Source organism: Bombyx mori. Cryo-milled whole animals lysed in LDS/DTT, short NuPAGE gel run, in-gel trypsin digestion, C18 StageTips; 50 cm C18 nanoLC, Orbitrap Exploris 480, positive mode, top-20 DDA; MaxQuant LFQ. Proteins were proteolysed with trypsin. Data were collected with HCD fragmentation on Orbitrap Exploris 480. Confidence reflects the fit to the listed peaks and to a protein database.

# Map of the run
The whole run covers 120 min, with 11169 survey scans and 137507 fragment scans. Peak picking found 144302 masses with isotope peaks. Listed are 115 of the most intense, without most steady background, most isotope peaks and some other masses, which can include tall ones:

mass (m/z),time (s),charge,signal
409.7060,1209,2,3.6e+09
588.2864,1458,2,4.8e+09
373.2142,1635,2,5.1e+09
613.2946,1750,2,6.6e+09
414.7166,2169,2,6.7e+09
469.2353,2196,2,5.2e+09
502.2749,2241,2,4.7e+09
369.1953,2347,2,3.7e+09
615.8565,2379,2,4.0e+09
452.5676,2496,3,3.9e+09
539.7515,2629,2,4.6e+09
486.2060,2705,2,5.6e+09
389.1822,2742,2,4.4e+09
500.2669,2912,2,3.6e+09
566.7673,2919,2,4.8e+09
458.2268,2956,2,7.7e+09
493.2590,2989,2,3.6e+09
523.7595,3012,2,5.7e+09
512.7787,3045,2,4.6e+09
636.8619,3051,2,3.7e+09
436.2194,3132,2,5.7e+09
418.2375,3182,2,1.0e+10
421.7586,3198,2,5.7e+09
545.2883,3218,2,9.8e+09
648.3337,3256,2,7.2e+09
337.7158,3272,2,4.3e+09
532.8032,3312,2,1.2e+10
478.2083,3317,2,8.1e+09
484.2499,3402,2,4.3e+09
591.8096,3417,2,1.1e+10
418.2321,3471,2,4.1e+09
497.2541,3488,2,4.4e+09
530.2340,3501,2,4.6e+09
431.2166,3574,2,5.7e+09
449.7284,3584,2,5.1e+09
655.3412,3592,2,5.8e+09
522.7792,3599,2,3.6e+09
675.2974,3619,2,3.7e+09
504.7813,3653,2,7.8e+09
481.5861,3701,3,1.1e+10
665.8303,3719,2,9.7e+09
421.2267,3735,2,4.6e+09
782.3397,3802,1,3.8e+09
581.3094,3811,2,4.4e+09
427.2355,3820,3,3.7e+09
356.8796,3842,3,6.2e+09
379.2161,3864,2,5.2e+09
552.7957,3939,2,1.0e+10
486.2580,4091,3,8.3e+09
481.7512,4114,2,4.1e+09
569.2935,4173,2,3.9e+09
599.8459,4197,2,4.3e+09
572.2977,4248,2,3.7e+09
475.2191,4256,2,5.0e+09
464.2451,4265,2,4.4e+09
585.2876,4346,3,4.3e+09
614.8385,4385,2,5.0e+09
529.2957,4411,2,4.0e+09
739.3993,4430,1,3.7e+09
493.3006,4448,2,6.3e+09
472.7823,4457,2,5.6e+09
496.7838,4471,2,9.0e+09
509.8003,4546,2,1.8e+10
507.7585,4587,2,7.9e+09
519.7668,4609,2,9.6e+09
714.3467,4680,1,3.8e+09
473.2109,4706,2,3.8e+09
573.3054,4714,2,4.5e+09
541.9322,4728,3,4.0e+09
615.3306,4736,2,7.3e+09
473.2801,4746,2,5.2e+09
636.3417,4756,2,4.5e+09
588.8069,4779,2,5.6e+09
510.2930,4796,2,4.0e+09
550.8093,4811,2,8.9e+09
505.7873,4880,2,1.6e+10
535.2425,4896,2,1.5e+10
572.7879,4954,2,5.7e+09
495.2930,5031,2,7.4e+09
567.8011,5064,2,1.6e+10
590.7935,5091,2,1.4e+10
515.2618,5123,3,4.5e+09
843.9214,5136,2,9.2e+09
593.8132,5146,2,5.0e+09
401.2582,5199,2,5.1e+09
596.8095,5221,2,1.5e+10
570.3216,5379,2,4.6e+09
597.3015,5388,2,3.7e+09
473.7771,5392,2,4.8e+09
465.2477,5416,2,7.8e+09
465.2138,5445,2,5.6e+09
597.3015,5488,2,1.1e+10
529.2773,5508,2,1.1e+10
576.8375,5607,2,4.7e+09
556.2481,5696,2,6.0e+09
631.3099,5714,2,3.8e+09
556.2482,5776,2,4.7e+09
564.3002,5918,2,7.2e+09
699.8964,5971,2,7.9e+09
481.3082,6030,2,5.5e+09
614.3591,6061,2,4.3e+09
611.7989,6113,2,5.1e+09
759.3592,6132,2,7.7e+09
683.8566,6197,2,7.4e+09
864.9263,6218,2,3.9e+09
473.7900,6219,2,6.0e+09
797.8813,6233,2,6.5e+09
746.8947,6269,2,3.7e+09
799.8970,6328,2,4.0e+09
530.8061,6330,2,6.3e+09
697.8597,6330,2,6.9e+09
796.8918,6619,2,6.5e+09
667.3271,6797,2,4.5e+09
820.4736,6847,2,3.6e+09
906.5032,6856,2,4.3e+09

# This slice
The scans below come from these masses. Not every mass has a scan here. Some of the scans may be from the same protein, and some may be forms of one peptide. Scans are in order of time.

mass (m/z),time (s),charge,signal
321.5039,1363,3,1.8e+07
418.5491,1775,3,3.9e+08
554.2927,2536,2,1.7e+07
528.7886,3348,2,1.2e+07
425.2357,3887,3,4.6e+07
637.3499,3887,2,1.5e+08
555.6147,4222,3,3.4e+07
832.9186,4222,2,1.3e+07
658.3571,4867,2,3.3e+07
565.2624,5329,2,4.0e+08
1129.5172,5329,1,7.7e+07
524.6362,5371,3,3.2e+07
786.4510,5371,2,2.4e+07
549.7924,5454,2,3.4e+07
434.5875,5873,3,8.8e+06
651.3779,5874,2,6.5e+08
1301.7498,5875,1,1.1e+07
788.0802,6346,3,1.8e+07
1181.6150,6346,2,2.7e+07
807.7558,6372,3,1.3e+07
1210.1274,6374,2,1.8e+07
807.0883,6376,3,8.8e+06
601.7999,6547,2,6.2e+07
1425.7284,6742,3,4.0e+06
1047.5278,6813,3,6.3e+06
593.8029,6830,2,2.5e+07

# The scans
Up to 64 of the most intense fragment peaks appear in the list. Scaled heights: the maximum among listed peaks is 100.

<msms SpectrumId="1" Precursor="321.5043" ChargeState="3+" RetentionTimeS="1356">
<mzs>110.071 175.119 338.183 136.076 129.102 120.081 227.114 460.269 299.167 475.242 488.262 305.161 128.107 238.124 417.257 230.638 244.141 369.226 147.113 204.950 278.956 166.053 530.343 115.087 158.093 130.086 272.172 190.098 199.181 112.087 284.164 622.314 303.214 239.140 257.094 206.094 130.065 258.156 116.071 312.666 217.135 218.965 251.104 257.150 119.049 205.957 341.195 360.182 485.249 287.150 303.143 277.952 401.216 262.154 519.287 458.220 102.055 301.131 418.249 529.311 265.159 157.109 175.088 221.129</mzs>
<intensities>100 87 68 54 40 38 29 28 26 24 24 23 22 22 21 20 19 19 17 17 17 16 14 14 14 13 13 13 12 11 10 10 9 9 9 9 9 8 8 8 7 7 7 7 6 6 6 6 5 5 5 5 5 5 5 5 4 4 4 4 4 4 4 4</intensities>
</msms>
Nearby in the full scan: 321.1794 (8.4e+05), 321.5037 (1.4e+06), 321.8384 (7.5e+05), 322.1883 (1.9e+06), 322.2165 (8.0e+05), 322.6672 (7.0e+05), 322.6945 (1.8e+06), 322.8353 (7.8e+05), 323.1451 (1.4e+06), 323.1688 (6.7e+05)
Sequence: SRPFHYR [99%]
Protein: a variant or close relative of Carboxylic ester hydrolase (A0A8R2DQS8)
Ion assignments: 110.071 (immonium H), 112.087 (immonium R-NH3), 120.081 (immonium F), 136.076 (immonium Y), 157.109 (y1-H2O), 158.093 (y1-NH3), 175.119 (y1), 227.114 (b2-NH3), 238.124 (y3 2+), 244.141 (b2), 301.131 (internal HY), 303.143 (y4-NH3 2+), 338.183 (y2), 341.195 (b3), 360.182 (y5 2+), 458.220 (y3-NH3), 460.269 (a4), 475.242 (y3), 488.262 (b4), 622.314 (y4)

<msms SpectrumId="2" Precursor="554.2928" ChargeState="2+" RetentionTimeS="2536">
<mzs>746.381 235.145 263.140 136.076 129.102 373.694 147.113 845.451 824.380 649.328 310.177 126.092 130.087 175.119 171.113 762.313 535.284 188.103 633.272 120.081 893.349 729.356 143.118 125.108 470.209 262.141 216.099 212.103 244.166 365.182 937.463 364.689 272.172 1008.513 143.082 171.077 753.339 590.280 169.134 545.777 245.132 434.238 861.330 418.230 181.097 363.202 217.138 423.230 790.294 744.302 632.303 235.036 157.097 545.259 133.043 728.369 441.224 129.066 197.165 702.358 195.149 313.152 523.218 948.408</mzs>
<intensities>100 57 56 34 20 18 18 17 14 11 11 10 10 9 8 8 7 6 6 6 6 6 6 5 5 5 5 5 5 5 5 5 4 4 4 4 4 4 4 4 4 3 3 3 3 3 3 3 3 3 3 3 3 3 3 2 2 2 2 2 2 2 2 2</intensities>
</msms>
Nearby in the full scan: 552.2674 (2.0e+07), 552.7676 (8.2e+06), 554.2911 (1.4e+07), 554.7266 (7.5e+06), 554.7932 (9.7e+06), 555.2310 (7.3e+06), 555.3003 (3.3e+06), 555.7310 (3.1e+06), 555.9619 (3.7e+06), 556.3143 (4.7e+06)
Sequence: VYVPNTATSR [99%]
Protein: Carboxylic ester hydrolase (A0A8R2DQS8)
Ion assignments: 136.076 (immonium Y), 175.119 (y1), 188.103 (internal NT-CO), 212.103 (internal PN), 216.099 (internal NT), 235.145 (a2), 245.132 (b2-H2O), 263.140 (b2), 313.152 (internal PNT), 363.202 (y3), 364.689 (y7-H2O 2+), 365.182 (y7-NH3 2+), 373.694 (y7 2+), 423.230 (y8 2+), 434.238 (y4), 535.284 (y5), 545.777 (precursor-NH3 2+), 632.303 (y6-NH3), 649.328 (y6), 728.369 (b7-NH3), 729.356 (y7-NH3), 746.381 (y7), 845.451 (y8), 1008.513 (y9)

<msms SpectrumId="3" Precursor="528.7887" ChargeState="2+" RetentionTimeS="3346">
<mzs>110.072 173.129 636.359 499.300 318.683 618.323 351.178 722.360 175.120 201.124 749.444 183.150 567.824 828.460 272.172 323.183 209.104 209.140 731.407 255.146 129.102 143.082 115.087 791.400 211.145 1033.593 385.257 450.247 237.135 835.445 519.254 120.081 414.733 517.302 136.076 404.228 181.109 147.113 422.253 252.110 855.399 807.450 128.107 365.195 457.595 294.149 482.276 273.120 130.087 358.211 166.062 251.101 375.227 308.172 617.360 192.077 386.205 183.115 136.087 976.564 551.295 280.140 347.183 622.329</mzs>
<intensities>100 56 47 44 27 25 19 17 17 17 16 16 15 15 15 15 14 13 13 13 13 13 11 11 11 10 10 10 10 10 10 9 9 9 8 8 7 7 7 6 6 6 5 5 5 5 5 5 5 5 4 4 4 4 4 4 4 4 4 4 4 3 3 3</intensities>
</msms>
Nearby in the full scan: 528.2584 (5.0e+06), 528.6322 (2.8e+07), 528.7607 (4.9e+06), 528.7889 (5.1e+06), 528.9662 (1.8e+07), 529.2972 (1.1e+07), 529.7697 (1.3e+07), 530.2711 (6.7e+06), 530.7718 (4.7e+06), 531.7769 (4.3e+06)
Sequence: IDPLVDTQR [45%] or LDPLVDTQR [45%]
Protein: Carboxylic ester hydrolase (A0A8R2DQS8)
Ion assignments, taking the likeliest candidate: 175.120 (y1), 201.124 (a2), 404.228 (y3), 414.733 (y7 2+), 519.254 (y4), 618.323 (y5), 731.407 (y6), 828.460 (y7)
Likely interfering peptide: AAAHVTGGGLLHNLPR, 3+, precursor 528.63. Ions: 143.082 (b2), 272.172 (y2), 351.178 (b4), 385.257 (y3), 450.247 (b5), 499.300 (y4), 551.295 (b6), 636.359 (y5), 722.360 (b9), 749.444 (y6), 835.445 (b10), 1033.593 (y10)

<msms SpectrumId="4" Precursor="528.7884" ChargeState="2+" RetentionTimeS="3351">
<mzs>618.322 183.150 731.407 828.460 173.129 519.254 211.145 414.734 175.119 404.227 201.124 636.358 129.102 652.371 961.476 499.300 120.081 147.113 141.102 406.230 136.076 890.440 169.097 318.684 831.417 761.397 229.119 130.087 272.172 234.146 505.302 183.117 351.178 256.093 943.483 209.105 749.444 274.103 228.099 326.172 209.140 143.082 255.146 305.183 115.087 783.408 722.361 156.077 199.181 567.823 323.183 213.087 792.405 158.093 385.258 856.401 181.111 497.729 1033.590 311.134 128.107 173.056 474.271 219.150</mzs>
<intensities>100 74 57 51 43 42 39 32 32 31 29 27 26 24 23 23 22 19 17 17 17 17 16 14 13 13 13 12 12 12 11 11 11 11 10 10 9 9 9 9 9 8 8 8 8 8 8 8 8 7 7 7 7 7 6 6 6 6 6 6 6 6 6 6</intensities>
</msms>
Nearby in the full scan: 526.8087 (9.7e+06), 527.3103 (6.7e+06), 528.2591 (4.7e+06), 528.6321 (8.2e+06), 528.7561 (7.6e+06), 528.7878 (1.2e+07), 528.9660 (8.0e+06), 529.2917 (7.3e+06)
Sequence: IDPLVDTQR [50%] or LDPLVDTQR [50%]
Protein: Carboxylic ester hydrolase (A0A8R2DQS8)
Ion assignments, taking the likeliest candidate: 158.093 (y1-NH3), 175.119 (y1), 201.124 (a2), 229.119 (b2), 326.172 (b3), 404.227 (y3), 414.734 (y7 2+), 519.254 (y4), 618.322 (y5), 731.407 (y6), 828.460 (y7), 943.483 (y8)
Likely interfering peptide: AAAHVTGGGLLHNLPR, 3+, precursor 528.63. Ions: 143.082 (b2), 272.172 (y2), 351.178 (b4), 385.258 (y3), 499.300 (y4), 636.358 (y5), 722.361 (b9), 749.444 (y6), 1033.590 (y10)

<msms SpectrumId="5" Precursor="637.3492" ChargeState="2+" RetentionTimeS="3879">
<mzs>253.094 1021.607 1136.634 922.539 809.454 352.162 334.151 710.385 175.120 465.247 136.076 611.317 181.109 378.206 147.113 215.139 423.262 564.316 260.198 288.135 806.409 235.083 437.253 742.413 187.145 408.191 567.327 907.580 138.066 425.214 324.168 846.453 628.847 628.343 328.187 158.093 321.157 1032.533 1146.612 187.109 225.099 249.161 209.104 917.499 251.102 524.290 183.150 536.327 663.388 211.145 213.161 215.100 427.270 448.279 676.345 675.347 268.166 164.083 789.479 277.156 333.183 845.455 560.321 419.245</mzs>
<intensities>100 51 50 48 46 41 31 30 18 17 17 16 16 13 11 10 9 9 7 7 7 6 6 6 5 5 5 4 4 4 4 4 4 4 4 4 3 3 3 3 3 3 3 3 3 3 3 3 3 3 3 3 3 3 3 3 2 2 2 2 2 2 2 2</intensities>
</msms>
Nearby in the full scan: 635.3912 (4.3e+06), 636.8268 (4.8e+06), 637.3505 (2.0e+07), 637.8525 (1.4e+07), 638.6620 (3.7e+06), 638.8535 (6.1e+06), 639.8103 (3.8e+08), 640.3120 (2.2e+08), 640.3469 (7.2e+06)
Sequence: HDVIVVSVSYR [99%]
Protein: Carboxylic ester hydrolase (A0A8R2DQS8)
Ion assignments: 136.076 (immonium Y), 158.093 (y1-NH3), 175.120 (y1), 187.109 (internal VS), 213.161 (internal VI), 225.099 (a2), 235.083 (b2-H2O), 251.102 (internal SY), 253.094 (b2), 321.157 (y2-NH3), 324.168 (a3), 328.187 (internal DVI), 334.151 (b3-H2O), 352.162 (b3), 408.191 (y3-NH3), 425.214 (y3), 437.253 (a4), 465.247 (b4), 564.316 (b5), 611.317 (y5), 628.343 (precursor-H2O 2+), 628.847 (precursor-H2O 2+ isotope), 663.388 (b6), 710.385 (y6), 809.454 (y7), 922.539 (y8), 1021.607 (y9), 1136.634 (y10)

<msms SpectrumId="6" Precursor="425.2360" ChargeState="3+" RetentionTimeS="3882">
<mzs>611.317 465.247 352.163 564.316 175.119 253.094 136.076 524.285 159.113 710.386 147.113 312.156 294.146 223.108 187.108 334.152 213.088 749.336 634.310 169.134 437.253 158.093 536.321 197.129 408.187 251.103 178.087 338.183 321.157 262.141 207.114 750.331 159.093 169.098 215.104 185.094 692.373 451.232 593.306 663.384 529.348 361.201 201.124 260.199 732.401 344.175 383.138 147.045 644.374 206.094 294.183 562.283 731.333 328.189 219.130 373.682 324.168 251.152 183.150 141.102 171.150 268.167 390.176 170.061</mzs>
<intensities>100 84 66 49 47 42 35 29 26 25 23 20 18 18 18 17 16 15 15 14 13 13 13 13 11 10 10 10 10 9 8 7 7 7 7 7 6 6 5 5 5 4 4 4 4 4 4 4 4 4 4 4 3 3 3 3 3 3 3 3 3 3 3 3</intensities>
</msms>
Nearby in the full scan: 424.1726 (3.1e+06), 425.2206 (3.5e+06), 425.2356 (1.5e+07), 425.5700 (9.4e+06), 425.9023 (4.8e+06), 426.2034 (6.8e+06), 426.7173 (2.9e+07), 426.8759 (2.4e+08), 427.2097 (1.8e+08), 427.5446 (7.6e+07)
The same neutral mass as scan 5, at another charge and at about the same time. The peaks in common include that scan's b2, b3, b4, b5, b6, y1, y5 and y6.
Sequence: HDVIVVSVSYR [98%]
Protein: Carboxylic ester hydrolase (A0A8R2DQS8)
Ion assignments: 136.076 (immonium Y), 158.093 (y1-NH3), 159.113 (internal VS-CO), 169.098 (internal VS-H2O), 175.119 (y1), 187.108 (internal VS), 215.104 (internal DV), 223.108 (internal SY-CO), 251.103 (internal SY), 253.094 (b2), 321.157 (y2-NH3), 324.168 (a3), 328.189 (internal DVI), 334.152 (b3-H2O), 338.183 (y2), 352.163 (b3), 408.187 (y3-NH3), 437.253 (a4), 465.247 (b4), 524.285 (y4), 536.321 (a5), 564.316 (b5), 593.306 (y5-H2O), 611.317 (y5), 663.384 (b6), 692.373 (y6-H2O), 710.386 (y6), 732.401 (b7-H2O)

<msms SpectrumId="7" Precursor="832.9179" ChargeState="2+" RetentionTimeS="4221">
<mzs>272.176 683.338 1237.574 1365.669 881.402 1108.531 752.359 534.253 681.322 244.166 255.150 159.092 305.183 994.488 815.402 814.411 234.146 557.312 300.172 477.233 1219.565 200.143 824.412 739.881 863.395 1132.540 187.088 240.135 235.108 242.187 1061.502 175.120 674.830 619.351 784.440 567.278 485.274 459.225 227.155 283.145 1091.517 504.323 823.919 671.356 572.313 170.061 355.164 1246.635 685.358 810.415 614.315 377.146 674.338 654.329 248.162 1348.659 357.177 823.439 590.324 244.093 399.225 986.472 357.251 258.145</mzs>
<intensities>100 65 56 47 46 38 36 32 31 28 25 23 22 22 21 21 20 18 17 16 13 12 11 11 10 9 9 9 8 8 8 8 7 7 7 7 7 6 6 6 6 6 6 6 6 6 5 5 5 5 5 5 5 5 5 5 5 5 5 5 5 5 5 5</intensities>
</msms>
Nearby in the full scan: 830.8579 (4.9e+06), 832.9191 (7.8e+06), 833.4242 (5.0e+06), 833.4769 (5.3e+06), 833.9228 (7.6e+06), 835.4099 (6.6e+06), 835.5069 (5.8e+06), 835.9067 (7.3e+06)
Sequence: WIKENIEAFGGDASK [99%]
Protein: Carboxylic ester hydrolase (A0A8R2DQS8)
Ion assignments: 159.092 (immonium W), 234.146 (y2), 240.135 (internal KE-H2O), 242.187 (internal IK), 244.093 (internal EN), 258.145 (internal KE), 272.176 (a2), 300.172 (b2), 305.183 (y3), 357.177 (internal ENI), 377.146 (internal FGGD), 459.225 (y5-H2O), 477.233 (y5), 485.274 (internal IKEN), 534.253 (y6), 557.312 (b4), 614.315 (b11-H2O 2+), 654.329 (b5-NH3), 671.356 (b5), 674.338 (y13-H2O 2+), 674.830 (y13-NH3 2+), 681.322 (y7), 683.338 (y13 2+), 739.881 (y14 2+), 752.359 (y8), 784.440 (b6), 823.919 (precursor-H2O 2+), 824.412 (precursor-NH3 2+), 863.395 (y9-H2O), 881.402 (y9), 994.488 (y10), 1108.531 (y11), 1219.565 (y12-H2O), 1237.574 (y12), 1365.669 (y13)

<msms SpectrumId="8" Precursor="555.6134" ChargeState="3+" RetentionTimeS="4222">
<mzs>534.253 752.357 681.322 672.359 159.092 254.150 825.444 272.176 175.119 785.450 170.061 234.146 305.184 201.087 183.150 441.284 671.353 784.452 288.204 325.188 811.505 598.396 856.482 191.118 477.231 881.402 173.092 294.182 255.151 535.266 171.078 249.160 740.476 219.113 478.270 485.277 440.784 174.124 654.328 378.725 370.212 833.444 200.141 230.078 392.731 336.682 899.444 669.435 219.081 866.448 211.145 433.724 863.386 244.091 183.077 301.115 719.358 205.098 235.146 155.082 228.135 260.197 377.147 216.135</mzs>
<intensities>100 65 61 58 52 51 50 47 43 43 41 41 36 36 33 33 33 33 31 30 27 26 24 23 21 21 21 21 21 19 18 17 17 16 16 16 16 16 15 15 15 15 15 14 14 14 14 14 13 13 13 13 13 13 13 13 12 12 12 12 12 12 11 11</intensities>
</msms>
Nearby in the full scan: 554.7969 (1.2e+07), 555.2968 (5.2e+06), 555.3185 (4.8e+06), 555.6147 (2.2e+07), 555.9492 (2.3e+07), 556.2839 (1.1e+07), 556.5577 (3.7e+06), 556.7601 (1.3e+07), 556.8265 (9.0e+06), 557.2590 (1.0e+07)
The same neutral mass as scan 7, at another charge and at about the same time. Recurring here: scan 7's b5, y2, y3, y5, y6, y7, y8 and y9.
Sequence: WIKENIEAFGGDASK [99%]
Protein: Carboxylic ester hydrolase (A0A8R2DQS8)
Ion assignments: 159.092 (immonium W), 216.135 (y2-H2O), 230.078 (internal GGD), 234.146 (y2), 244.091 (internal GDA), 272.176 (a2), 301.115 (internal GGDA), 305.184 (y3), 377.147 (internal FGGD), 477.231 (y5), 485.277 (internal IKEN), 534.253 (y6), 654.328 (b5-NH3), 671.353 (b5), 681.322 (y7), 752.357 (y8), 863.386 (y9-H2O), 881.402 (y9)

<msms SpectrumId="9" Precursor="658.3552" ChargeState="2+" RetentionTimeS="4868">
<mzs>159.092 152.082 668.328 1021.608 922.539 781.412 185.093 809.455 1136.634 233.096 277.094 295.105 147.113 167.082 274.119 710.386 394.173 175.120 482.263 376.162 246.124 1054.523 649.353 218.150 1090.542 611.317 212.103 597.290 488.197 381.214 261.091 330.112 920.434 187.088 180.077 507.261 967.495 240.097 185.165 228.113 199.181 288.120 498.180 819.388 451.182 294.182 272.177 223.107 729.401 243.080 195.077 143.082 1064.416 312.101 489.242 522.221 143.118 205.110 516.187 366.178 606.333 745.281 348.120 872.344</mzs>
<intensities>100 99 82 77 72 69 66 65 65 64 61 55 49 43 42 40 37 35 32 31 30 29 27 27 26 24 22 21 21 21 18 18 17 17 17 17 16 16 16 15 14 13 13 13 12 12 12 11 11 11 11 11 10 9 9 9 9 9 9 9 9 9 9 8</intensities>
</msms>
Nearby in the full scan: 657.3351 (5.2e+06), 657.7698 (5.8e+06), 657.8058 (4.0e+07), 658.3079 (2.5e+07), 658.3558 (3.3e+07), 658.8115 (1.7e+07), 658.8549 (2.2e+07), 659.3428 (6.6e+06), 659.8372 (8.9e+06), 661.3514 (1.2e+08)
Relative to scan 6, the neutral mass is about 42.01 Da heavier. The peaks in common include that scan's y1, y5 and y6. Moved by the same mass: that scan's b2 to 295.105, b3 to 394.173, b4 to 507.261, b5 to 606.333.
Sequence: [+42.0106]-HDVIVVSVSYR [85%]
Protein: Carboxylic ester hydrolase (A0A8R2DQS8)
Ion assignments: 152.082 (a1), 175.120 (y1), 180.077 (b1), 277.094 (b2-H2O), 295.105 (b2), 366.178 (a3), 376.162 (b3-H2O), 394.173 (b3), 507.261 (b4), 606.333 (b5), 611.317 (y5), 649.353 (precursor-H2O 2+), 710.386 (y6), 809.455 (y7), 922.539 (y8), 1021.608 (y9), 1136.634 (y10)

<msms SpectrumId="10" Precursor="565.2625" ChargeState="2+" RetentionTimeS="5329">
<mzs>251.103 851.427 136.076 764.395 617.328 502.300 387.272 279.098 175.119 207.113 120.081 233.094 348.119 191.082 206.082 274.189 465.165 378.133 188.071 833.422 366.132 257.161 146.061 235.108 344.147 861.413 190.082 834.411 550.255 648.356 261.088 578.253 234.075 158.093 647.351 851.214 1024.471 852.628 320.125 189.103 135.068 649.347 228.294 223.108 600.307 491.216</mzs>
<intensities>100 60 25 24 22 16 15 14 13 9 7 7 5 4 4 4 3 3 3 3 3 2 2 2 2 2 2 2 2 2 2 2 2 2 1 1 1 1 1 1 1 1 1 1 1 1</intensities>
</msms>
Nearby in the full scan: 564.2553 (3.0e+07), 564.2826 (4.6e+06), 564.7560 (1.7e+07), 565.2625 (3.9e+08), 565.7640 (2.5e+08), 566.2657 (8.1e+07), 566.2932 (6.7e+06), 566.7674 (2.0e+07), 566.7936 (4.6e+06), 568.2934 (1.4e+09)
Sequence: DYSFDDLVR [99%]
Protein: Carboxylic ester hydrolase (A0A8R2DQS8)
Ion assignments: 120.081 (immonium F), 136.076 (immonium Y), 158.093 (y1-NH3), 175.119 (y1), 207.113 (internal SF-CO), 235.108 (internal SF), 251.103 (a2), 257.161 (y2-NH3), 261.088 (b2-H2O), 274.189 (y2), 279.098 (b2), 344.147 (internal DDL), 348.119 (b3-H2O), 366.132 (b3), 378.133 (internal FDD), 387.272 (y3), 465.165 (internal SFDD), 491.216 (internal FDDL), 502.300 (y4), 617.328 (y5), 764.395 (y6), 833.422 (y7-H2O), 851.427 (y7)

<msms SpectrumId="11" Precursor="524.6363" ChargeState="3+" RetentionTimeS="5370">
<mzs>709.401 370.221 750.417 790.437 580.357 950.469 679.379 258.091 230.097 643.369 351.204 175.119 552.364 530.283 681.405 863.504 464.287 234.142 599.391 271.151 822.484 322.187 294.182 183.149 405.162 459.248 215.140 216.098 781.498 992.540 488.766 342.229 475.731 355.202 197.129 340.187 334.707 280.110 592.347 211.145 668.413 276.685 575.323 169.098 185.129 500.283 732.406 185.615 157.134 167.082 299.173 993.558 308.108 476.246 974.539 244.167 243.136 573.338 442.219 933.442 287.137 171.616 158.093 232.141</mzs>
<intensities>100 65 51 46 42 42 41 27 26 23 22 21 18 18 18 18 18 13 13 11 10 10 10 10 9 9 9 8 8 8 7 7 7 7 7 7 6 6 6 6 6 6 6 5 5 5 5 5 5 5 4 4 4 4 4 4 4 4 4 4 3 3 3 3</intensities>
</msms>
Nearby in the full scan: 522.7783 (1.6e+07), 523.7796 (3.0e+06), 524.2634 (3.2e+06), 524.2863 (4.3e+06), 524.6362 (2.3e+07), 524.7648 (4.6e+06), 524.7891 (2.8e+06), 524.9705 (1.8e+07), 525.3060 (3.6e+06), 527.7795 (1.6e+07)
Sequence: NRVPIEIASQLGFK [99%]
Protein: a variant or close relative of Carboxylic ester hydrolase (A0A8R2DQS8)
Ion assignments: 157.134 (internal IA-CO), 183.149 (internal PI-CO), 185.129 (internal IA), 185.615 (b3 2+), 197.129 (internal VP), 211.145 (internal PI), 215.140 (internal IE-CO), 216.098 (internal SQ), 234.142 (b4 2+), 243.136 (internal IE), 271.151 (b2), 287.137 (internal ASQ), 294.182 (y2), 299.173 (internal QLG), 340.187 (internal PIE), 342.229 (a3), 351.204 (y3), 355.202 (b6 2+), 370.221 (b3), 464.287 (y4), 552.364 (a5), 575.323 (y5-NH3), 580.357 (b5), 592.347 (y5), 679.379 (y6), 681.405 (a6), 709.401 (b6), 732.406 (y7-H2O), 750.417 (y7), 822.484 (b7), 863.504 (y8), 974.539 (y9-H2O), 992.540 (y9)

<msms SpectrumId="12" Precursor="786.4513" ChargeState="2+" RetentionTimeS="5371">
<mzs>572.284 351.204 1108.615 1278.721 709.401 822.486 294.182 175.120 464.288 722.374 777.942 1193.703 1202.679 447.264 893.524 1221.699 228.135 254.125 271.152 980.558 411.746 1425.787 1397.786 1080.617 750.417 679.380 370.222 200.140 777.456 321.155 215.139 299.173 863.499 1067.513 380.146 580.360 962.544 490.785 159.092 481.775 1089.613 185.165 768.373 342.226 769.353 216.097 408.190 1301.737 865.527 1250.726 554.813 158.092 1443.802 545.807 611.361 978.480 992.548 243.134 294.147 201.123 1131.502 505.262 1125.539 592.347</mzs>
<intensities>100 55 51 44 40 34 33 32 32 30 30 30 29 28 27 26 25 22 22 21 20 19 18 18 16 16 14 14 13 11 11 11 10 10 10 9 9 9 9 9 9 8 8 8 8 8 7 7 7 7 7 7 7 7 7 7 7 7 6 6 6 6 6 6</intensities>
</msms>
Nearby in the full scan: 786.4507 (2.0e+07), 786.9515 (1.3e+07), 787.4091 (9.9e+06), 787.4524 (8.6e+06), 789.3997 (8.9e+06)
Same neutral mass as scan 11, at another charge and at about the same time. Shared peaks include scan 11's y2, y3, y4, y5, y6, y7, y8 and y9.
Sequence: NRVPIEIASQLGFK [99%]
Protein: a variant or close relative of Carboxylic ester hydrolase (A0A8R2DQS8)
Ion assignments: 215.139 (internal IE-CO), 216.097 (internal SQ), 243.134 (internal IE), 254.125 (b2-NH3), 271.152 (b2), 294.182 (y2), 299.173 (internal QLG), 342.226 (a3), 351.204 (y3), 370.222 (b3), 411.746 (b7 2+), 447.264 (b8 2+), 464.288 (y4), 481.775 (b9-H2O 2+), 490.785 (b9 2+), 545.807 (b10-H2O 2+), 554.813 (b10 2+), 580.360 (b5), 592.347 (y5), 611.361 (b11 2+), 679.380 (y6), 709.401 (b6), 750.417 (y7), 777.456 (precursor-H2O 2+), 777.942 (precursor-NH3 2+), 822.486 (b7), 863.499 (y8), 865.527 (a8), 893.524 (b8), 962.544 (b9-H2O), 980.558 (b9), 992.548 (y9), 1080.617 (a10), 1108.615 (b10), 1193.703 (a11), 1202.679 (y11), 1221.699 (b11), 1250.726 (a12), 1278.721 (b12), 1301.737 (y12), 1397.786 (a13), 1425.787 (b13)

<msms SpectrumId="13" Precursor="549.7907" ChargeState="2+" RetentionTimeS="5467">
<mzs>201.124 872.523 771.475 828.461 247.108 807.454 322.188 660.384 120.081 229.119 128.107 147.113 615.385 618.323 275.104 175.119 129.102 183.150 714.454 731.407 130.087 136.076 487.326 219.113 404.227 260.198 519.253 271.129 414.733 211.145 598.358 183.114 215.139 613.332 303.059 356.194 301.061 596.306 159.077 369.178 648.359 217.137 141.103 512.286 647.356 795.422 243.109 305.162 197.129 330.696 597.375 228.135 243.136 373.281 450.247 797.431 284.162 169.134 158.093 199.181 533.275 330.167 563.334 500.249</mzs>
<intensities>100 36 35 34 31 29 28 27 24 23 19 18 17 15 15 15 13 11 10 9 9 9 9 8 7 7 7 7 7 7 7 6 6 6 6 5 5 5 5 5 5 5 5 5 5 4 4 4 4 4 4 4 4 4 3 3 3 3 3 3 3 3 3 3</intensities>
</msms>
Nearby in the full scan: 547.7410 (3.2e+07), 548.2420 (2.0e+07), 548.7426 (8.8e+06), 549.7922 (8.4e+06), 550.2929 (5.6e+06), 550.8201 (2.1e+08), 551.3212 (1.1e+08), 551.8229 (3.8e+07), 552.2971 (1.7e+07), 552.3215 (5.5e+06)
Sequence: [+42.0106]-IDPLVDTQR [45%] or [+42.0106]-LDPLVDTQR [45%]
Protein: Carboxylic ester hydrolase (A0A8R2DQS8)
Ion assignments, taking the likeliest candidate: 128.107 (a1), 158.093 (y1-NH3), 175.119 (y1), 243.136 (a2), 271.129 (b2), 404.227 (y3), 414.733 (y7 2+), 519.253 (y4), 618.323 (y5), 731.407 (y6), 828.461 (y7)

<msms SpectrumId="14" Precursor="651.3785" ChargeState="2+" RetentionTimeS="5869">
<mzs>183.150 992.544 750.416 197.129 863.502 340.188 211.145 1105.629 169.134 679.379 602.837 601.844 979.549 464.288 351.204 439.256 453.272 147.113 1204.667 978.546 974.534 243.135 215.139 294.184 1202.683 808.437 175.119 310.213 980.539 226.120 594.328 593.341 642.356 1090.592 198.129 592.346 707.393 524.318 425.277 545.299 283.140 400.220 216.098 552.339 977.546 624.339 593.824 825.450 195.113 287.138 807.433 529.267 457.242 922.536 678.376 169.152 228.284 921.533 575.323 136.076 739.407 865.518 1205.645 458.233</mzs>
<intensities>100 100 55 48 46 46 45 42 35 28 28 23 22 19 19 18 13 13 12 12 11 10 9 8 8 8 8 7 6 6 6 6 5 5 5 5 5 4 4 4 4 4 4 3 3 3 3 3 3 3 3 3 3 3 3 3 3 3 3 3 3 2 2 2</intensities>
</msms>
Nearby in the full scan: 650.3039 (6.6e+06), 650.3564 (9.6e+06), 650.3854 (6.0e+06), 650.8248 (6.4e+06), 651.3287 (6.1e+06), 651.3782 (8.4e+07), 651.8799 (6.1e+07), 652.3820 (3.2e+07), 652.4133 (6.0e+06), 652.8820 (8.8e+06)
Compared with scan 11, this peptide measures about 270.14 Da lighter. Recurring here: scan 11's y2, y3, y4, y5, y6, y7, y8 and y9. Moved by the same mass: that scan's b5 to 310.213 (b3 here), b6 to 439.256 (b4 here), b7 to 552.339 (b5 here).
Sequence: VPIEIASQLGFK [99%]
Protein: a variant or close relative of Carboxylic ester hydrolase (A0A8R2DQS8)
Ion assignments: 147.113 (y1), 169.134 (a2), 183.150 (internal PI-CO), 197.129 (b2), 211.145 (internal PI), 215.139 (internal IE-CO), 216.098 (internal SQ), 243.135 (internal IE), 287.138 (internal ASQ), 294.184 (y2), 310.213 (b3), 340.188 (internal PIE), 351.204 (y3), 400.220 (internal IASQ), 439.256 (b4), 453.272 (internal PIEI), 464.288 (y4), 552.339 (b5), 575.323 (y5-NH3), 592.346 (y5), 601.844 (y11 2+), 679.379 (y6), 750.416 (y7), 863.502 (y8), 974.534 (y9-H2O), 992.544 (y9), 1105.629 (y10), 1202.683 (y11)

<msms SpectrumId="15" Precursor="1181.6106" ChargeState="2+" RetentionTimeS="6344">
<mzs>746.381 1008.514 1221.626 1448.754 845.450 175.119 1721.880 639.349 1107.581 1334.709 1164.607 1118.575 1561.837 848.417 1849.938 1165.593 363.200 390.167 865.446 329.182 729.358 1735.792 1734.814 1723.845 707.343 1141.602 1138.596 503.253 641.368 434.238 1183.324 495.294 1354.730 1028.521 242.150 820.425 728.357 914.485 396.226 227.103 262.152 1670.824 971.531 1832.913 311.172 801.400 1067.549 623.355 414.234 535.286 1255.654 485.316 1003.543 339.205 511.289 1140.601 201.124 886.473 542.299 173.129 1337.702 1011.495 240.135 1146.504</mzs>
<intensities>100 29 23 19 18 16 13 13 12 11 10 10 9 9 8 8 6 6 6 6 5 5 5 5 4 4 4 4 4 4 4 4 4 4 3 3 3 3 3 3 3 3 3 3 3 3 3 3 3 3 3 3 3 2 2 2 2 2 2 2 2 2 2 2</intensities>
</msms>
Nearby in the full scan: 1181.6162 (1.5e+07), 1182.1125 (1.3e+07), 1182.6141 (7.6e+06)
Against scan 2, this peptide measures about 1254.64 Da heavier. Recurring here: scan 2's y1, y3, y4, y5, y7, y8 and y9.
Sequence: VGVGSLQC[+57.0215]LNLNVYVPNTATSR [99%]
Protein: Carboxylic ester hydrolase (A0A8R2DQS8)
Ion assignments: 173.129 (internal SL-CO), 175.119 (y1), 201.124 (internal SL), 242.150 (internal LQ), 262.152 (y2), 311.172 (internal VPN), 329.182 (internal SLQ), 363.200 (y3), 434.238 (y4), 495.294 (b6-H2O), 535.286 (y5), 623.355 (b7-H2O), 641.368 (b7), 729.358 (y7-NH3), 746.381 (y7), 801.400 (b8), 845.450 (y8), 914.485 (b9), 1008.514 (y9), 1011.495 (b10-NH3), 1028.521 (b10), 1107.581 (y10), 1141.602 (b11), 1221.626 (y11), 1255.654 (b12), 1334.709 (y12), 1337.702 (b13-NH3), 1354.730 (b13), 1448.754 (y13), 1561.837 (y14), 1721.880 (y15), 1832.913 (y16-NH3), 1849.938 (y16)

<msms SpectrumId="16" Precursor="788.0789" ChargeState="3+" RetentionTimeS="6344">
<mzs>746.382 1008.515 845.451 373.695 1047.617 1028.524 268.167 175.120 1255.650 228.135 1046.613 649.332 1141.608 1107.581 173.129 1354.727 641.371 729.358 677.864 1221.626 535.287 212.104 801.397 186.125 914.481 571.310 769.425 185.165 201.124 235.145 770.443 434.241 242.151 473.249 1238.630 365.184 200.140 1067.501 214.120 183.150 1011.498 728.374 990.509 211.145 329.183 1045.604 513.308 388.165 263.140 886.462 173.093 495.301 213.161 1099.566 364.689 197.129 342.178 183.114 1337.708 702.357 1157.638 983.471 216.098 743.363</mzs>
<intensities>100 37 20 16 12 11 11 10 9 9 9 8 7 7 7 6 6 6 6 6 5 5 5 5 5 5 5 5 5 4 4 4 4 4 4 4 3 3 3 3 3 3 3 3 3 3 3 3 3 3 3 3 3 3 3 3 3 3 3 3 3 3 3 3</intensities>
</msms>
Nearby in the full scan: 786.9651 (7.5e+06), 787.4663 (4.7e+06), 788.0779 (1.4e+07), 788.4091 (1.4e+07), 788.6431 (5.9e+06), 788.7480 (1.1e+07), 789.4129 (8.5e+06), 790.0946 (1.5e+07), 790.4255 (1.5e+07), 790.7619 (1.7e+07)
Same neutral mass as scan 15, in a different charge state and at about the same time. Recurring here: that scan's y1, y4, y5, y7, y8, y9, y10 and y11.
Sequence: VGVGSLQC[+57.0215]LNLNVYVPNTATSR [99%]
Protein: Carboxylic ester hydrolase (A0A8R2DQS8)
Ion assignments: 173.093 (internal TA), 173.129 (internal SL-CO), 175.120 (y1), 183.114 (internal SL-H2O), 186.125 (internal NV-CO), 197.129 (internal VP), 200.140 (internal LN-CO), 201.124 (internal SL), 212.104 (internal PN), 214.120 (internal NV), 216.098 (internal NT), 228.135 (internal LN), 235.145 (internal VY-CO), 242.151 (internal LQ), 263.140 (internal VY), 329.183 (internal SLQ), 342.178 (internal NLN), 364.689 (y7-H2O 2+), 365.184 (y7-NH3 2+), 373.695 (y7 2+), 388.165 (internal C[+57.0215]LN), 434.241 (y4), 495.301 (b6-H2O), 513.308 (b6), 535.287 (y5), 641.371 (b7), 649.332 (y6), 728.374 (y7-H2O), 729.358 (y7-NH3), 746.382 (y7), 801.397 (b8), 845.451 (y8), 914.481 (b9), 990.509 (y9-H2O), 1008.515 (y9), 1011.498 (b10-NH3), 1028.524 (b10), 1107.581 (y10), 1141.608 (b11), 1221.626 (y11), 1238.630 (b12-NH3), 1255.650 (b12), 1337.708 (b13-NH3), 1354.727 (b13)

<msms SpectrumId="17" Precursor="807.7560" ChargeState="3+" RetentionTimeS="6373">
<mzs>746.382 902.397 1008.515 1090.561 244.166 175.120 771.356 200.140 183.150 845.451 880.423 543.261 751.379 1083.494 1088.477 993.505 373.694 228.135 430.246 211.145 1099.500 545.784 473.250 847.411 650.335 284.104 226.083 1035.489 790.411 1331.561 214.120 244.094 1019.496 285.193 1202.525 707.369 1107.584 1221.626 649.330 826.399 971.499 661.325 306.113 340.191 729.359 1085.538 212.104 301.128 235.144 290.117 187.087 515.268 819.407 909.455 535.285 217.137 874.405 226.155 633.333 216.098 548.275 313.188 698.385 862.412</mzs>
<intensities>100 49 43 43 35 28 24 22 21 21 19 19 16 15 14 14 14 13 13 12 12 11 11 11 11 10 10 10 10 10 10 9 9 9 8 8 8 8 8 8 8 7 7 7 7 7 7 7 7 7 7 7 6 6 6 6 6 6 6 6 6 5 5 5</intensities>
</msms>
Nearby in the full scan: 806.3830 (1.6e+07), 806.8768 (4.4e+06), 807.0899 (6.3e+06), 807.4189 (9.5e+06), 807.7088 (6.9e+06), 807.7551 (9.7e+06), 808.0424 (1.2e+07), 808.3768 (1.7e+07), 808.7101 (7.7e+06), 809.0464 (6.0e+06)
Sequence: GVGVGSLQC[+57.0215]LNLNVYVPNTATSR isolated at M+2 [99%]
Protein: Carboxylic ester hydrolase (A0A8R2DQS8)
Ion assignments: 175.120 (y1), 214.120 (b3), 285.193 (a4), 313.188 (b4), 373.694 (y7 2+), 515.268 (internal LQC[+57.0215]L), 535.285 (y5), 545.784 (y10-NH3 2+), 649.330 (y6), 650.335 (y6 isotope), 698.385 (b8), 729.359 (y7-NH3), 746.382 (y7), 845.451 (y8), 971.499 (b10), 1008.515 (y9), 1085.538 (b11), 1090.561 (y10-NH3), 1107.584 (y10), 1221.626 (y11)

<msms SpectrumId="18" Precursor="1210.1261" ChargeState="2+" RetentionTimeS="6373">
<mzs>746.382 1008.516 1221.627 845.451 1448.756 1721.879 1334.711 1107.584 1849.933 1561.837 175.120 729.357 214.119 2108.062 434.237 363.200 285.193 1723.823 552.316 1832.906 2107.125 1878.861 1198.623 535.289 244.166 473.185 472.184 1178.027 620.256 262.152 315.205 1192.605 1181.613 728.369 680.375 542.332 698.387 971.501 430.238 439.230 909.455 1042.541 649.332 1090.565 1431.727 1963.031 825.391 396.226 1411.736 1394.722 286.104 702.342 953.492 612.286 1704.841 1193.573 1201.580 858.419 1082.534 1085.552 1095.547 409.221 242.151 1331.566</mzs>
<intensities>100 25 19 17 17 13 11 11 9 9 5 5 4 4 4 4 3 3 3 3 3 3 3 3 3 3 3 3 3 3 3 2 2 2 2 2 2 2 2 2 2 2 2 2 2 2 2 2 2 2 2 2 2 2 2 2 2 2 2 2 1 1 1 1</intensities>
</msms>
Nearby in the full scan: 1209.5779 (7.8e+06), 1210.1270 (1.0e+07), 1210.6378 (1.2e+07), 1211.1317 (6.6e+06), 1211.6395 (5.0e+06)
Compared with scan 16, this peptide measures about 57.02 Da heavier. Recurring here: scan 16's y4, y5, y6, y7, y8, y9, y10 and y11. Shifted by that mass: that scan's b7 to 698.387 (b8 here), b8 to 858.419 (b9 here), b9 to 971.501 (b10 here), b10 to 1085.552 (b11 here), b11 to 1198.623 (b12 here).
Sequence: GVGVGSLQC[+57.0215]LNLNVYVPNTATSR [99%]
Protein: Carboxylic ester hydrolase (A0A8R2DQS8)
Ion assignments: 175.120 (y1), 214.119 (b3), 242.151 (internal LQ), 262.152 (y2), 363.200 (y3), 434.237 (y4), 439.230 (b6-H2O), 535.289 (y5), 552.316 (b7-H2O), 649.332 (y6), 680.375 (b8-H2O), 698.387 (b8), 728.369 (y7-H2O), 729.357 (y7-NH3), 746.382 (y7), 845.451 (y8), 858.419 (b9), 953.492 (b10-H2O), 971.501 (b10), 1008.516 (y9), 1085.552 (b11), 1090.565 (y10-NH3), 1107.584 (y10), 1181.613 (y22 2+), 1198.623 (b12), 1221.627 (y11), 1334.711 (y12), 1394.722 (b14-NH3), 1411.736 (b14), 1431.727 (y13-NH3), 1448.756 (y13), 1561.837 (y14), 1704.841 (y15-NH3), 1721.879 (y15), 1832.906 (y16-NH3), 1849.933 (y16), 1963.031 (y17)

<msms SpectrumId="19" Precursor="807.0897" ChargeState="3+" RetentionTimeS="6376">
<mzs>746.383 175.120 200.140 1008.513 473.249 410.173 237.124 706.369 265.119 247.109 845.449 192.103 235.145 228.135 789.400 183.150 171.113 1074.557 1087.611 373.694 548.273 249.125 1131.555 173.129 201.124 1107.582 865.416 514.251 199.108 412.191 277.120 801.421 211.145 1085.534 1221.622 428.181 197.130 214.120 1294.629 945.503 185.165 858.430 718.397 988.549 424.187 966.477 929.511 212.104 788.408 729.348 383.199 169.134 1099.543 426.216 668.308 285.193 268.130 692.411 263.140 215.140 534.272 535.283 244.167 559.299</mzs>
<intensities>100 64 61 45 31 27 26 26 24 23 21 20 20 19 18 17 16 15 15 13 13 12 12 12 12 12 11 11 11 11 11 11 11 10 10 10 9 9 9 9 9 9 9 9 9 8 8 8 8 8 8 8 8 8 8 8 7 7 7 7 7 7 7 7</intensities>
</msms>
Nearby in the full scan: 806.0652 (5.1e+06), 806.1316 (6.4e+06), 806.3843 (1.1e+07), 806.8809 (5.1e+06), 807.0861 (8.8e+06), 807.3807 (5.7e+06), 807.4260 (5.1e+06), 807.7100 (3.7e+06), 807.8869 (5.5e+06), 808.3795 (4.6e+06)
The same neutral mass as scan 18, at another charge and at about the same time. Shared peaks include scan 18's b11, y1, y5, y7, y8, y9, y10 and y11.
Sequence: GVGVGSLQC[+57.0215]LNLNVYVPNTATSR [90%]
Protein: Carboxylic ester hydrolase (A0A8R2DQS8)
Ion assignments: 175.120 (y1), 214.120 (b3), 373.694 (y7 2+), 535.283 (y5), 729.348 (y7-NH3), 746.383 (y7), 801.421 (precursor-NH3 3+), 845.449 (y8), 1008.513 (y9), 1085.534 (b11), 1107.582 (y10), 1221.622 (y11)

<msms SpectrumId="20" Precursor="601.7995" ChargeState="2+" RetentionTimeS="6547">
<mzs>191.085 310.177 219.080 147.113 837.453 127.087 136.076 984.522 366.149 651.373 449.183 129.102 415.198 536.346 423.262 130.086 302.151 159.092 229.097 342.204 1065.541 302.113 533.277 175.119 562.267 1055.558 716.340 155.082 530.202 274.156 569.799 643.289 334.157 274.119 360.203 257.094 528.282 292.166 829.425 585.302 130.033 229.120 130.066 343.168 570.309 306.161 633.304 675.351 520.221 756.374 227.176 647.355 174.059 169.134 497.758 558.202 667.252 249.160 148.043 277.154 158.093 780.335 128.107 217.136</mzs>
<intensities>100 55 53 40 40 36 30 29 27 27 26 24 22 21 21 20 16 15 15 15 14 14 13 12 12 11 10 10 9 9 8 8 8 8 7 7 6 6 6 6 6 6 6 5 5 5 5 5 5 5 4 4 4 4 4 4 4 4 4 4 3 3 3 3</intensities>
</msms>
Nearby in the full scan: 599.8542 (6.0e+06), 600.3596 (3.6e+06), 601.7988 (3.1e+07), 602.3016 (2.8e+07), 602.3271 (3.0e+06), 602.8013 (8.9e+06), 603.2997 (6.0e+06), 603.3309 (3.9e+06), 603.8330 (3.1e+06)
Sequence: M[+15.9949]AFWDLLYK [99%]
Protein: a variant or close relative of Carboxylic ester hydrolase (A0A8R2DQS8)
Ion assignments: 129.102 (y1-H2O), 130.086 (y1-NH3), 136.076 (immonium Y), 147.113 (y1), 155.082 (b2-CH4SO), 159.092 (immonium W), 191.085 (a2), 219.080 (b2), 227.176 (internal LL), 229.120 (internal DL), 249.160 (internal LY-CO), 274.119 (internal WD-CO), 277.154 (internal LY), 292.166 (y2-H2O), 302.113 (internal WD), 302.151 (b3-CH4SO), 306.161 (internal FW-CO), 310.177 (y2), 334.157 (internal FW), 342.204 (internal DLL), 366.149 (b3), 415.198 (internal WDL), 423.262 (y3), 449.183 (internal FWD), 520.221 (internal AFWD), 528.282 (y8 2+), 536.346 (y4), 562.267 (internal FWDL), 569.799 (precursor-CH4SO 2+), 651.373 (y5), 667.252 (b5), 716.340 (b6-CH4SO), 780.335 (b6), 829.425 (b7-CH4SO), 837.453 (y6), 984.522 (y7), 1055.558 (y8)

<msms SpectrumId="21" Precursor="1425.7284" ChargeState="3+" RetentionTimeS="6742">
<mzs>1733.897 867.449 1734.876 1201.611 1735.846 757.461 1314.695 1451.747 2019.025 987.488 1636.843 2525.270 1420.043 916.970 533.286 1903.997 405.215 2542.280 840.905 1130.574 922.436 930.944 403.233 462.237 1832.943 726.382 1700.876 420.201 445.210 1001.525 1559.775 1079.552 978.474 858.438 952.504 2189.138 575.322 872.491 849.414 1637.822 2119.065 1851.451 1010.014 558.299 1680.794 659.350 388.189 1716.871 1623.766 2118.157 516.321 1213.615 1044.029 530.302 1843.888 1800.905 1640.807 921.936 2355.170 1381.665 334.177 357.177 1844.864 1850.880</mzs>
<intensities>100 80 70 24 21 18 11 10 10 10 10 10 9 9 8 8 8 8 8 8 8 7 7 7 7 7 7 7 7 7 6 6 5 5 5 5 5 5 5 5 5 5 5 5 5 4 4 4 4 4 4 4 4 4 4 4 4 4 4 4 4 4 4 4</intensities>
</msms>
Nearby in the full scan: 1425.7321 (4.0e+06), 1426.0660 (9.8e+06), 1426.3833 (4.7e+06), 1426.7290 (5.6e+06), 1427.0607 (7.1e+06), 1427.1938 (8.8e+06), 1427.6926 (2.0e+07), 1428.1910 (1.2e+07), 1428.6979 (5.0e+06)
Sequence: QYLGITAEGAAHADELGYLLAVDAVPGQHIAEEDQLIIDR [99%]
Protein: a variant or close relative of Carboxylic ester hydrolase (A0A8R2DQS8)
Ion assignments: 334.177 (internal YLG), 357.177 (internal DQL), 388.189 (b3-NH3), 403.233 (y3), 405.215 (b3), 420.201 (internal PGQH), 445.210 (b4-NH3), 462.237 (b4), 516.321 (y4), 533.286 (internal PGQHI), 558.299 (b5-NH3), 575.322 (b5), 659.350 (b6-NH3), 726.382 (y12 2+), 757.461 (y6), 840.905 (b17-NH3 2+), 849.414 (b17 2+), 858.438 (b8-H2O), 867.449 (y15 2+), 872.491 (y7), 921.936 (b18-H2O 2+), 922.436 (b18-NH3 2+), 930.944 (b18 2+), 952.504 (y17 2+), 978.474 (b19-H2O 2+), 987.488 (b19 2+), 1001.525 (y8), 1010.014 (y18 2+), 1044.029 (b20 2+), 1079.552 (b21 2+), 1130.574 (y9), 1201.611 (y10), 1213.615 (b24-NH3 2+), 1314.695 (y11), 1420.043 (precursor-NH3 3+), 1451.747 (y12), 1623.766 (b16-NH3), 1636.843 (y14), 1637.822 (b32 2+), 1640.807 (b16), 1680.794 (b17-NH3), 1716.871 (y15-NH3), 1733.897 (y15), 1832.943 (y16), 1903.997 (y17), 2019.025 (y18), 2189.138 (y20), 2355.170 (b23-NH3), 2525.270 (b25-NH3), 2542.280 (b25)

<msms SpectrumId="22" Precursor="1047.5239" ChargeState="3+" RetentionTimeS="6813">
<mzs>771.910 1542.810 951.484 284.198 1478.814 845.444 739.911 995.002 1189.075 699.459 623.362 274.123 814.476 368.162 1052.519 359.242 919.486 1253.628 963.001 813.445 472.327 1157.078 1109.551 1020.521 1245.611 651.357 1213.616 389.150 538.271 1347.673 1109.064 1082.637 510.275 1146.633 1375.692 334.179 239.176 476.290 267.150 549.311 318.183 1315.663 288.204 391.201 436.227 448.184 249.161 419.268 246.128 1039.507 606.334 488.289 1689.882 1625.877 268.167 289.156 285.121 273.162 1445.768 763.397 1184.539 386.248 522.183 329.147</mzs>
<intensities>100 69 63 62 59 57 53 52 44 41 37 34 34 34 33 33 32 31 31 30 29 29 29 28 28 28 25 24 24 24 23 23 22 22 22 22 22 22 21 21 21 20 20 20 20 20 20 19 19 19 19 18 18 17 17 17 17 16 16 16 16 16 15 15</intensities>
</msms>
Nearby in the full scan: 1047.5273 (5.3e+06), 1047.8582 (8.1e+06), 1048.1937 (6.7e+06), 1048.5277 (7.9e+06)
Sequence: LGLYGFLC[+57.0215]LDSPDFPGNQGM[+15.9949]KDQVLALR [99%]
Protein: Carboxylic ester hydrolase (A0A8R2DQS8)
Ion assignments: 246.128 (internal LC[+57.0215]-CO), 274.123 (internal LC[+57.0215]), 284.198 (b3), 288.204 (y2), 318.183 (internal GFL), 334.179 (internal GLY), 359.242 (y3), 368.162 (internal YGF), 389.150 (internal C[+57.0215]LD), 391.201 (internal GLYG), 472.327 (y4), 623.362 (a6), 651.357 (b6), 699.459 (y6), 739.911 (y14-CH4SO 2+), 763.397 (y14-NH3 2+), 771.910 (y14 2+), 813.445 (y15-CH4SO 2+), 814.476 (y7), 845.444 (y15 2+), 919.486 (y17-CH4SO 2+), 951.484 (y17 2+), 963.001 (y18-CH4SO 2+), 995.002 (y18 2+), 1020.521 (y19-CH4SO 2+), 1052.519 (y19 2+), 1082.637 (y10-CH4SO), 1109.064 (y20 2+), 1146.633 (y10), 1157.078 (y21-CH4SO 2+), 1189.075 (y21 2+), 1213.616 (y22-CH4SO 2+), 1245.611 (y22 2+), 1315.663 (y24-CH4SO 2+), 1347.673 (y24 2+), 1445.768 (y13), 1478.814 (y14-CH4SO), 1542.810 (y14), 1625.877 (y15-CH4SO), 1689.882 (y15)

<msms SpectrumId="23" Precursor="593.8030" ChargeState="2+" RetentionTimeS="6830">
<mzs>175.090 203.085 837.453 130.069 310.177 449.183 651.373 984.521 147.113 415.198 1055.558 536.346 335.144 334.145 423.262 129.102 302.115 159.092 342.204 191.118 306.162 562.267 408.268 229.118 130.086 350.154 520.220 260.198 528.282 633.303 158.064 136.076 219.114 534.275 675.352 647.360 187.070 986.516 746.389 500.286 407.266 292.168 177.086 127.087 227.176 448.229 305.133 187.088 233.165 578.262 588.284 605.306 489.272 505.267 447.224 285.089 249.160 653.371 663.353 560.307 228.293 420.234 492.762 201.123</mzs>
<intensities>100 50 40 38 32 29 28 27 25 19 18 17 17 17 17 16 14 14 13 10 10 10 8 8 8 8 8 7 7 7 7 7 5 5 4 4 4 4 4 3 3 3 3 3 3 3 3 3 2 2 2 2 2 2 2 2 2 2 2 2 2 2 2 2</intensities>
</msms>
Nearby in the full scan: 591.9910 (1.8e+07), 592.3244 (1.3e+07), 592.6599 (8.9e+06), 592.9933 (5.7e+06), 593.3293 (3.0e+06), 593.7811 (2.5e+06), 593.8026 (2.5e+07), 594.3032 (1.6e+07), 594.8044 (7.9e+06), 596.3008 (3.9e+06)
Compared with scan 20, this peptide measures about 15.99 Da lighter. Recurring here: scan 20's y2, y3, y4, y5, y6, y7, y8 and y8 2+. Moved by the same mass: scan 20's b2 to 203.085, b3 to 350.154.
Sequence: MAFWDLLYK [99%]
Protein: a variant or close relative of Carboxylic ester hydrolase (A0A8R2DQS8)
Ion assignments: 129.102 (y1-H2O), 130.086 (y1-NH3), 136.076 (immonium Y), 147.113 (y1), 159.092 (immonium W), 175.090 (a2), 191.118 (internal AF-CO), 201.123 (internal DL-CO), 203.085 (b2), 219.114 (internal AF), 227.176 (internal LL), 229.118 (internal DL), 292.168 (y2-H2O), 302.115 (internal WD), 310.177 (y2), 342.204 (internal DLL), 350.154 (b3), 415.198 (internal WDL), 423.262 (y3), 449.183 (internal FWD), 492.762 (y7 2+), 505.267 (internal DLLY), 520.220 (internal AFWD), 528.282 (y8 2+), 536.346 (y4), 562.267 (internal FWDL), 651.373 (y5), 837.453 (y6), 984.521 (y7), 1055.558 (y8)

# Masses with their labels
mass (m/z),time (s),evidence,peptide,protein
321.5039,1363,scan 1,SRPFHYR,a variant or close relative of Carboxylic ester hydrolase (A0A8R2DQS8)
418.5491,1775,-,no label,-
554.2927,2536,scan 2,VYVPNTATSR,Carboxylic ester hydrolase (A0A8R2DQS8)
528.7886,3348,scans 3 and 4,IDPLVDTQR (I or L uncertain),Carboxylic ester hydrolase (A0A8R2DQS8)
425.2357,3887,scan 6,HDVIVVSVSYR,Carboxylic ester hydrolase (A0A8R2DQS8)
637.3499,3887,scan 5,HDVIVVSVSYR,Carboxylic ester hydrolase (A0A8R2DQS8)
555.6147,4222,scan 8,WIKENIEAFGGDASK,Carboxylic ester hydrolase (A0A8R2DQS8)
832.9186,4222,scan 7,WIKENIEAFGGDASK,Carboxylic ester hydrolase (A0A8R2DQS8)
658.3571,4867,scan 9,[+42.0106]-HDVIVVSVSYR,Carboxylic ester hydrolase (A0A8R2DQS8)
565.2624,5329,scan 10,DYSFDDLVR,Carboxylic ester hydrolase (A0A8R2DQS8)
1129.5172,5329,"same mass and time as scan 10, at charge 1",DYSFDDLVR,Carboxylic ester hydrolase (A0A8R2DQS8)
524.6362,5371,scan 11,NRVPIEIASQLGFK,a variant or close relative of Carboxylic ester hydrolase (A0A8R2DQS8)
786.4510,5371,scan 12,NRVPIEIASQLGFK,a variant or close relative of Carboxylic ester hydrolase (A0A8R2DQS8)
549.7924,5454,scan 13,[+42.0106]-IDPLVDTQR (I or L uncertain),Carboxylic ester hydrolase (A0A8R2DQS8)
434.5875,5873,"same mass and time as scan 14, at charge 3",VPIEIASQLGFK,a variant or close relative of Carboxylic ester hydrolase (A0A8R2DQS8)
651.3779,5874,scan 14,VPIEIASQLGFK,a variant or close relative of Carboxylic ester hydrolase (A0A8R2DQS8)
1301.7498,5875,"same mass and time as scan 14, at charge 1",VPIEIASQLGFK,a variant or close relative of Carboxylic ester hydrolase (A0A8R2DQS8)
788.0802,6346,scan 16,VGVGSLQC[+57.0215]LNLNVYVPNTATSR,Carboxylic ester hydrolase (A0A8R2DQS8)
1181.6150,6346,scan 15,VGVGSLQC[+57.0215]LNLNVYVPNTATSR,Carboxylic ester hydrolase (A0A8R2DQS8)
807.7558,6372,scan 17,GVGVGSLQC[+57.0215]LNLNVYVPNTATSR isolated at M+2,Carboxylic ester hydrolase (A0A8R2DQS8)
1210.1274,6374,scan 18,GVGVGSLQC[+57.0215]LNLNVYVPNTATSR,Carboxylic ester hydrolase (A0A8R2DQS8)
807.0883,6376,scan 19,GVGVGSLQC[+57.0215]LNLNVYVPNTATSR,Carboxylic ester hydrolase (A0A8R2DQS8)
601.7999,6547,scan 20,M[+15.9949]AFWDLLYK,a variant or close relative of Carboxylic ester hydrolase (A0A8R2DQS8)
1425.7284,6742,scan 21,QYLGITAEGAAHADELGYLLAVDAVPGQHIAEEDQLIIDR,a variant or close relative of Carboxylic ester hydrolase (A0A8R2DQS8)
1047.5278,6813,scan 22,LGLYGFLC[+57.0215]LDSPDFPGNQGM[+15.9949]KDQVLALR,Carboxylic ester hydrolase (A0A8R2DQS8)
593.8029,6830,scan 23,MAFWDLLYK,a variant or close relative of Carboxylic ester hydrolase (A0A8R2DQS8)

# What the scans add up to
- Scans 1, 2, 3, 4, 5, 6, 7, 8, 9, 10, 11, 12, 13, 14, 15, 16, 17, 18, 19, 20, 21, 22 and 23: 13 peptides of Carboxylic ester hydrolase (A0A8R2DQS8) or of its close relatives.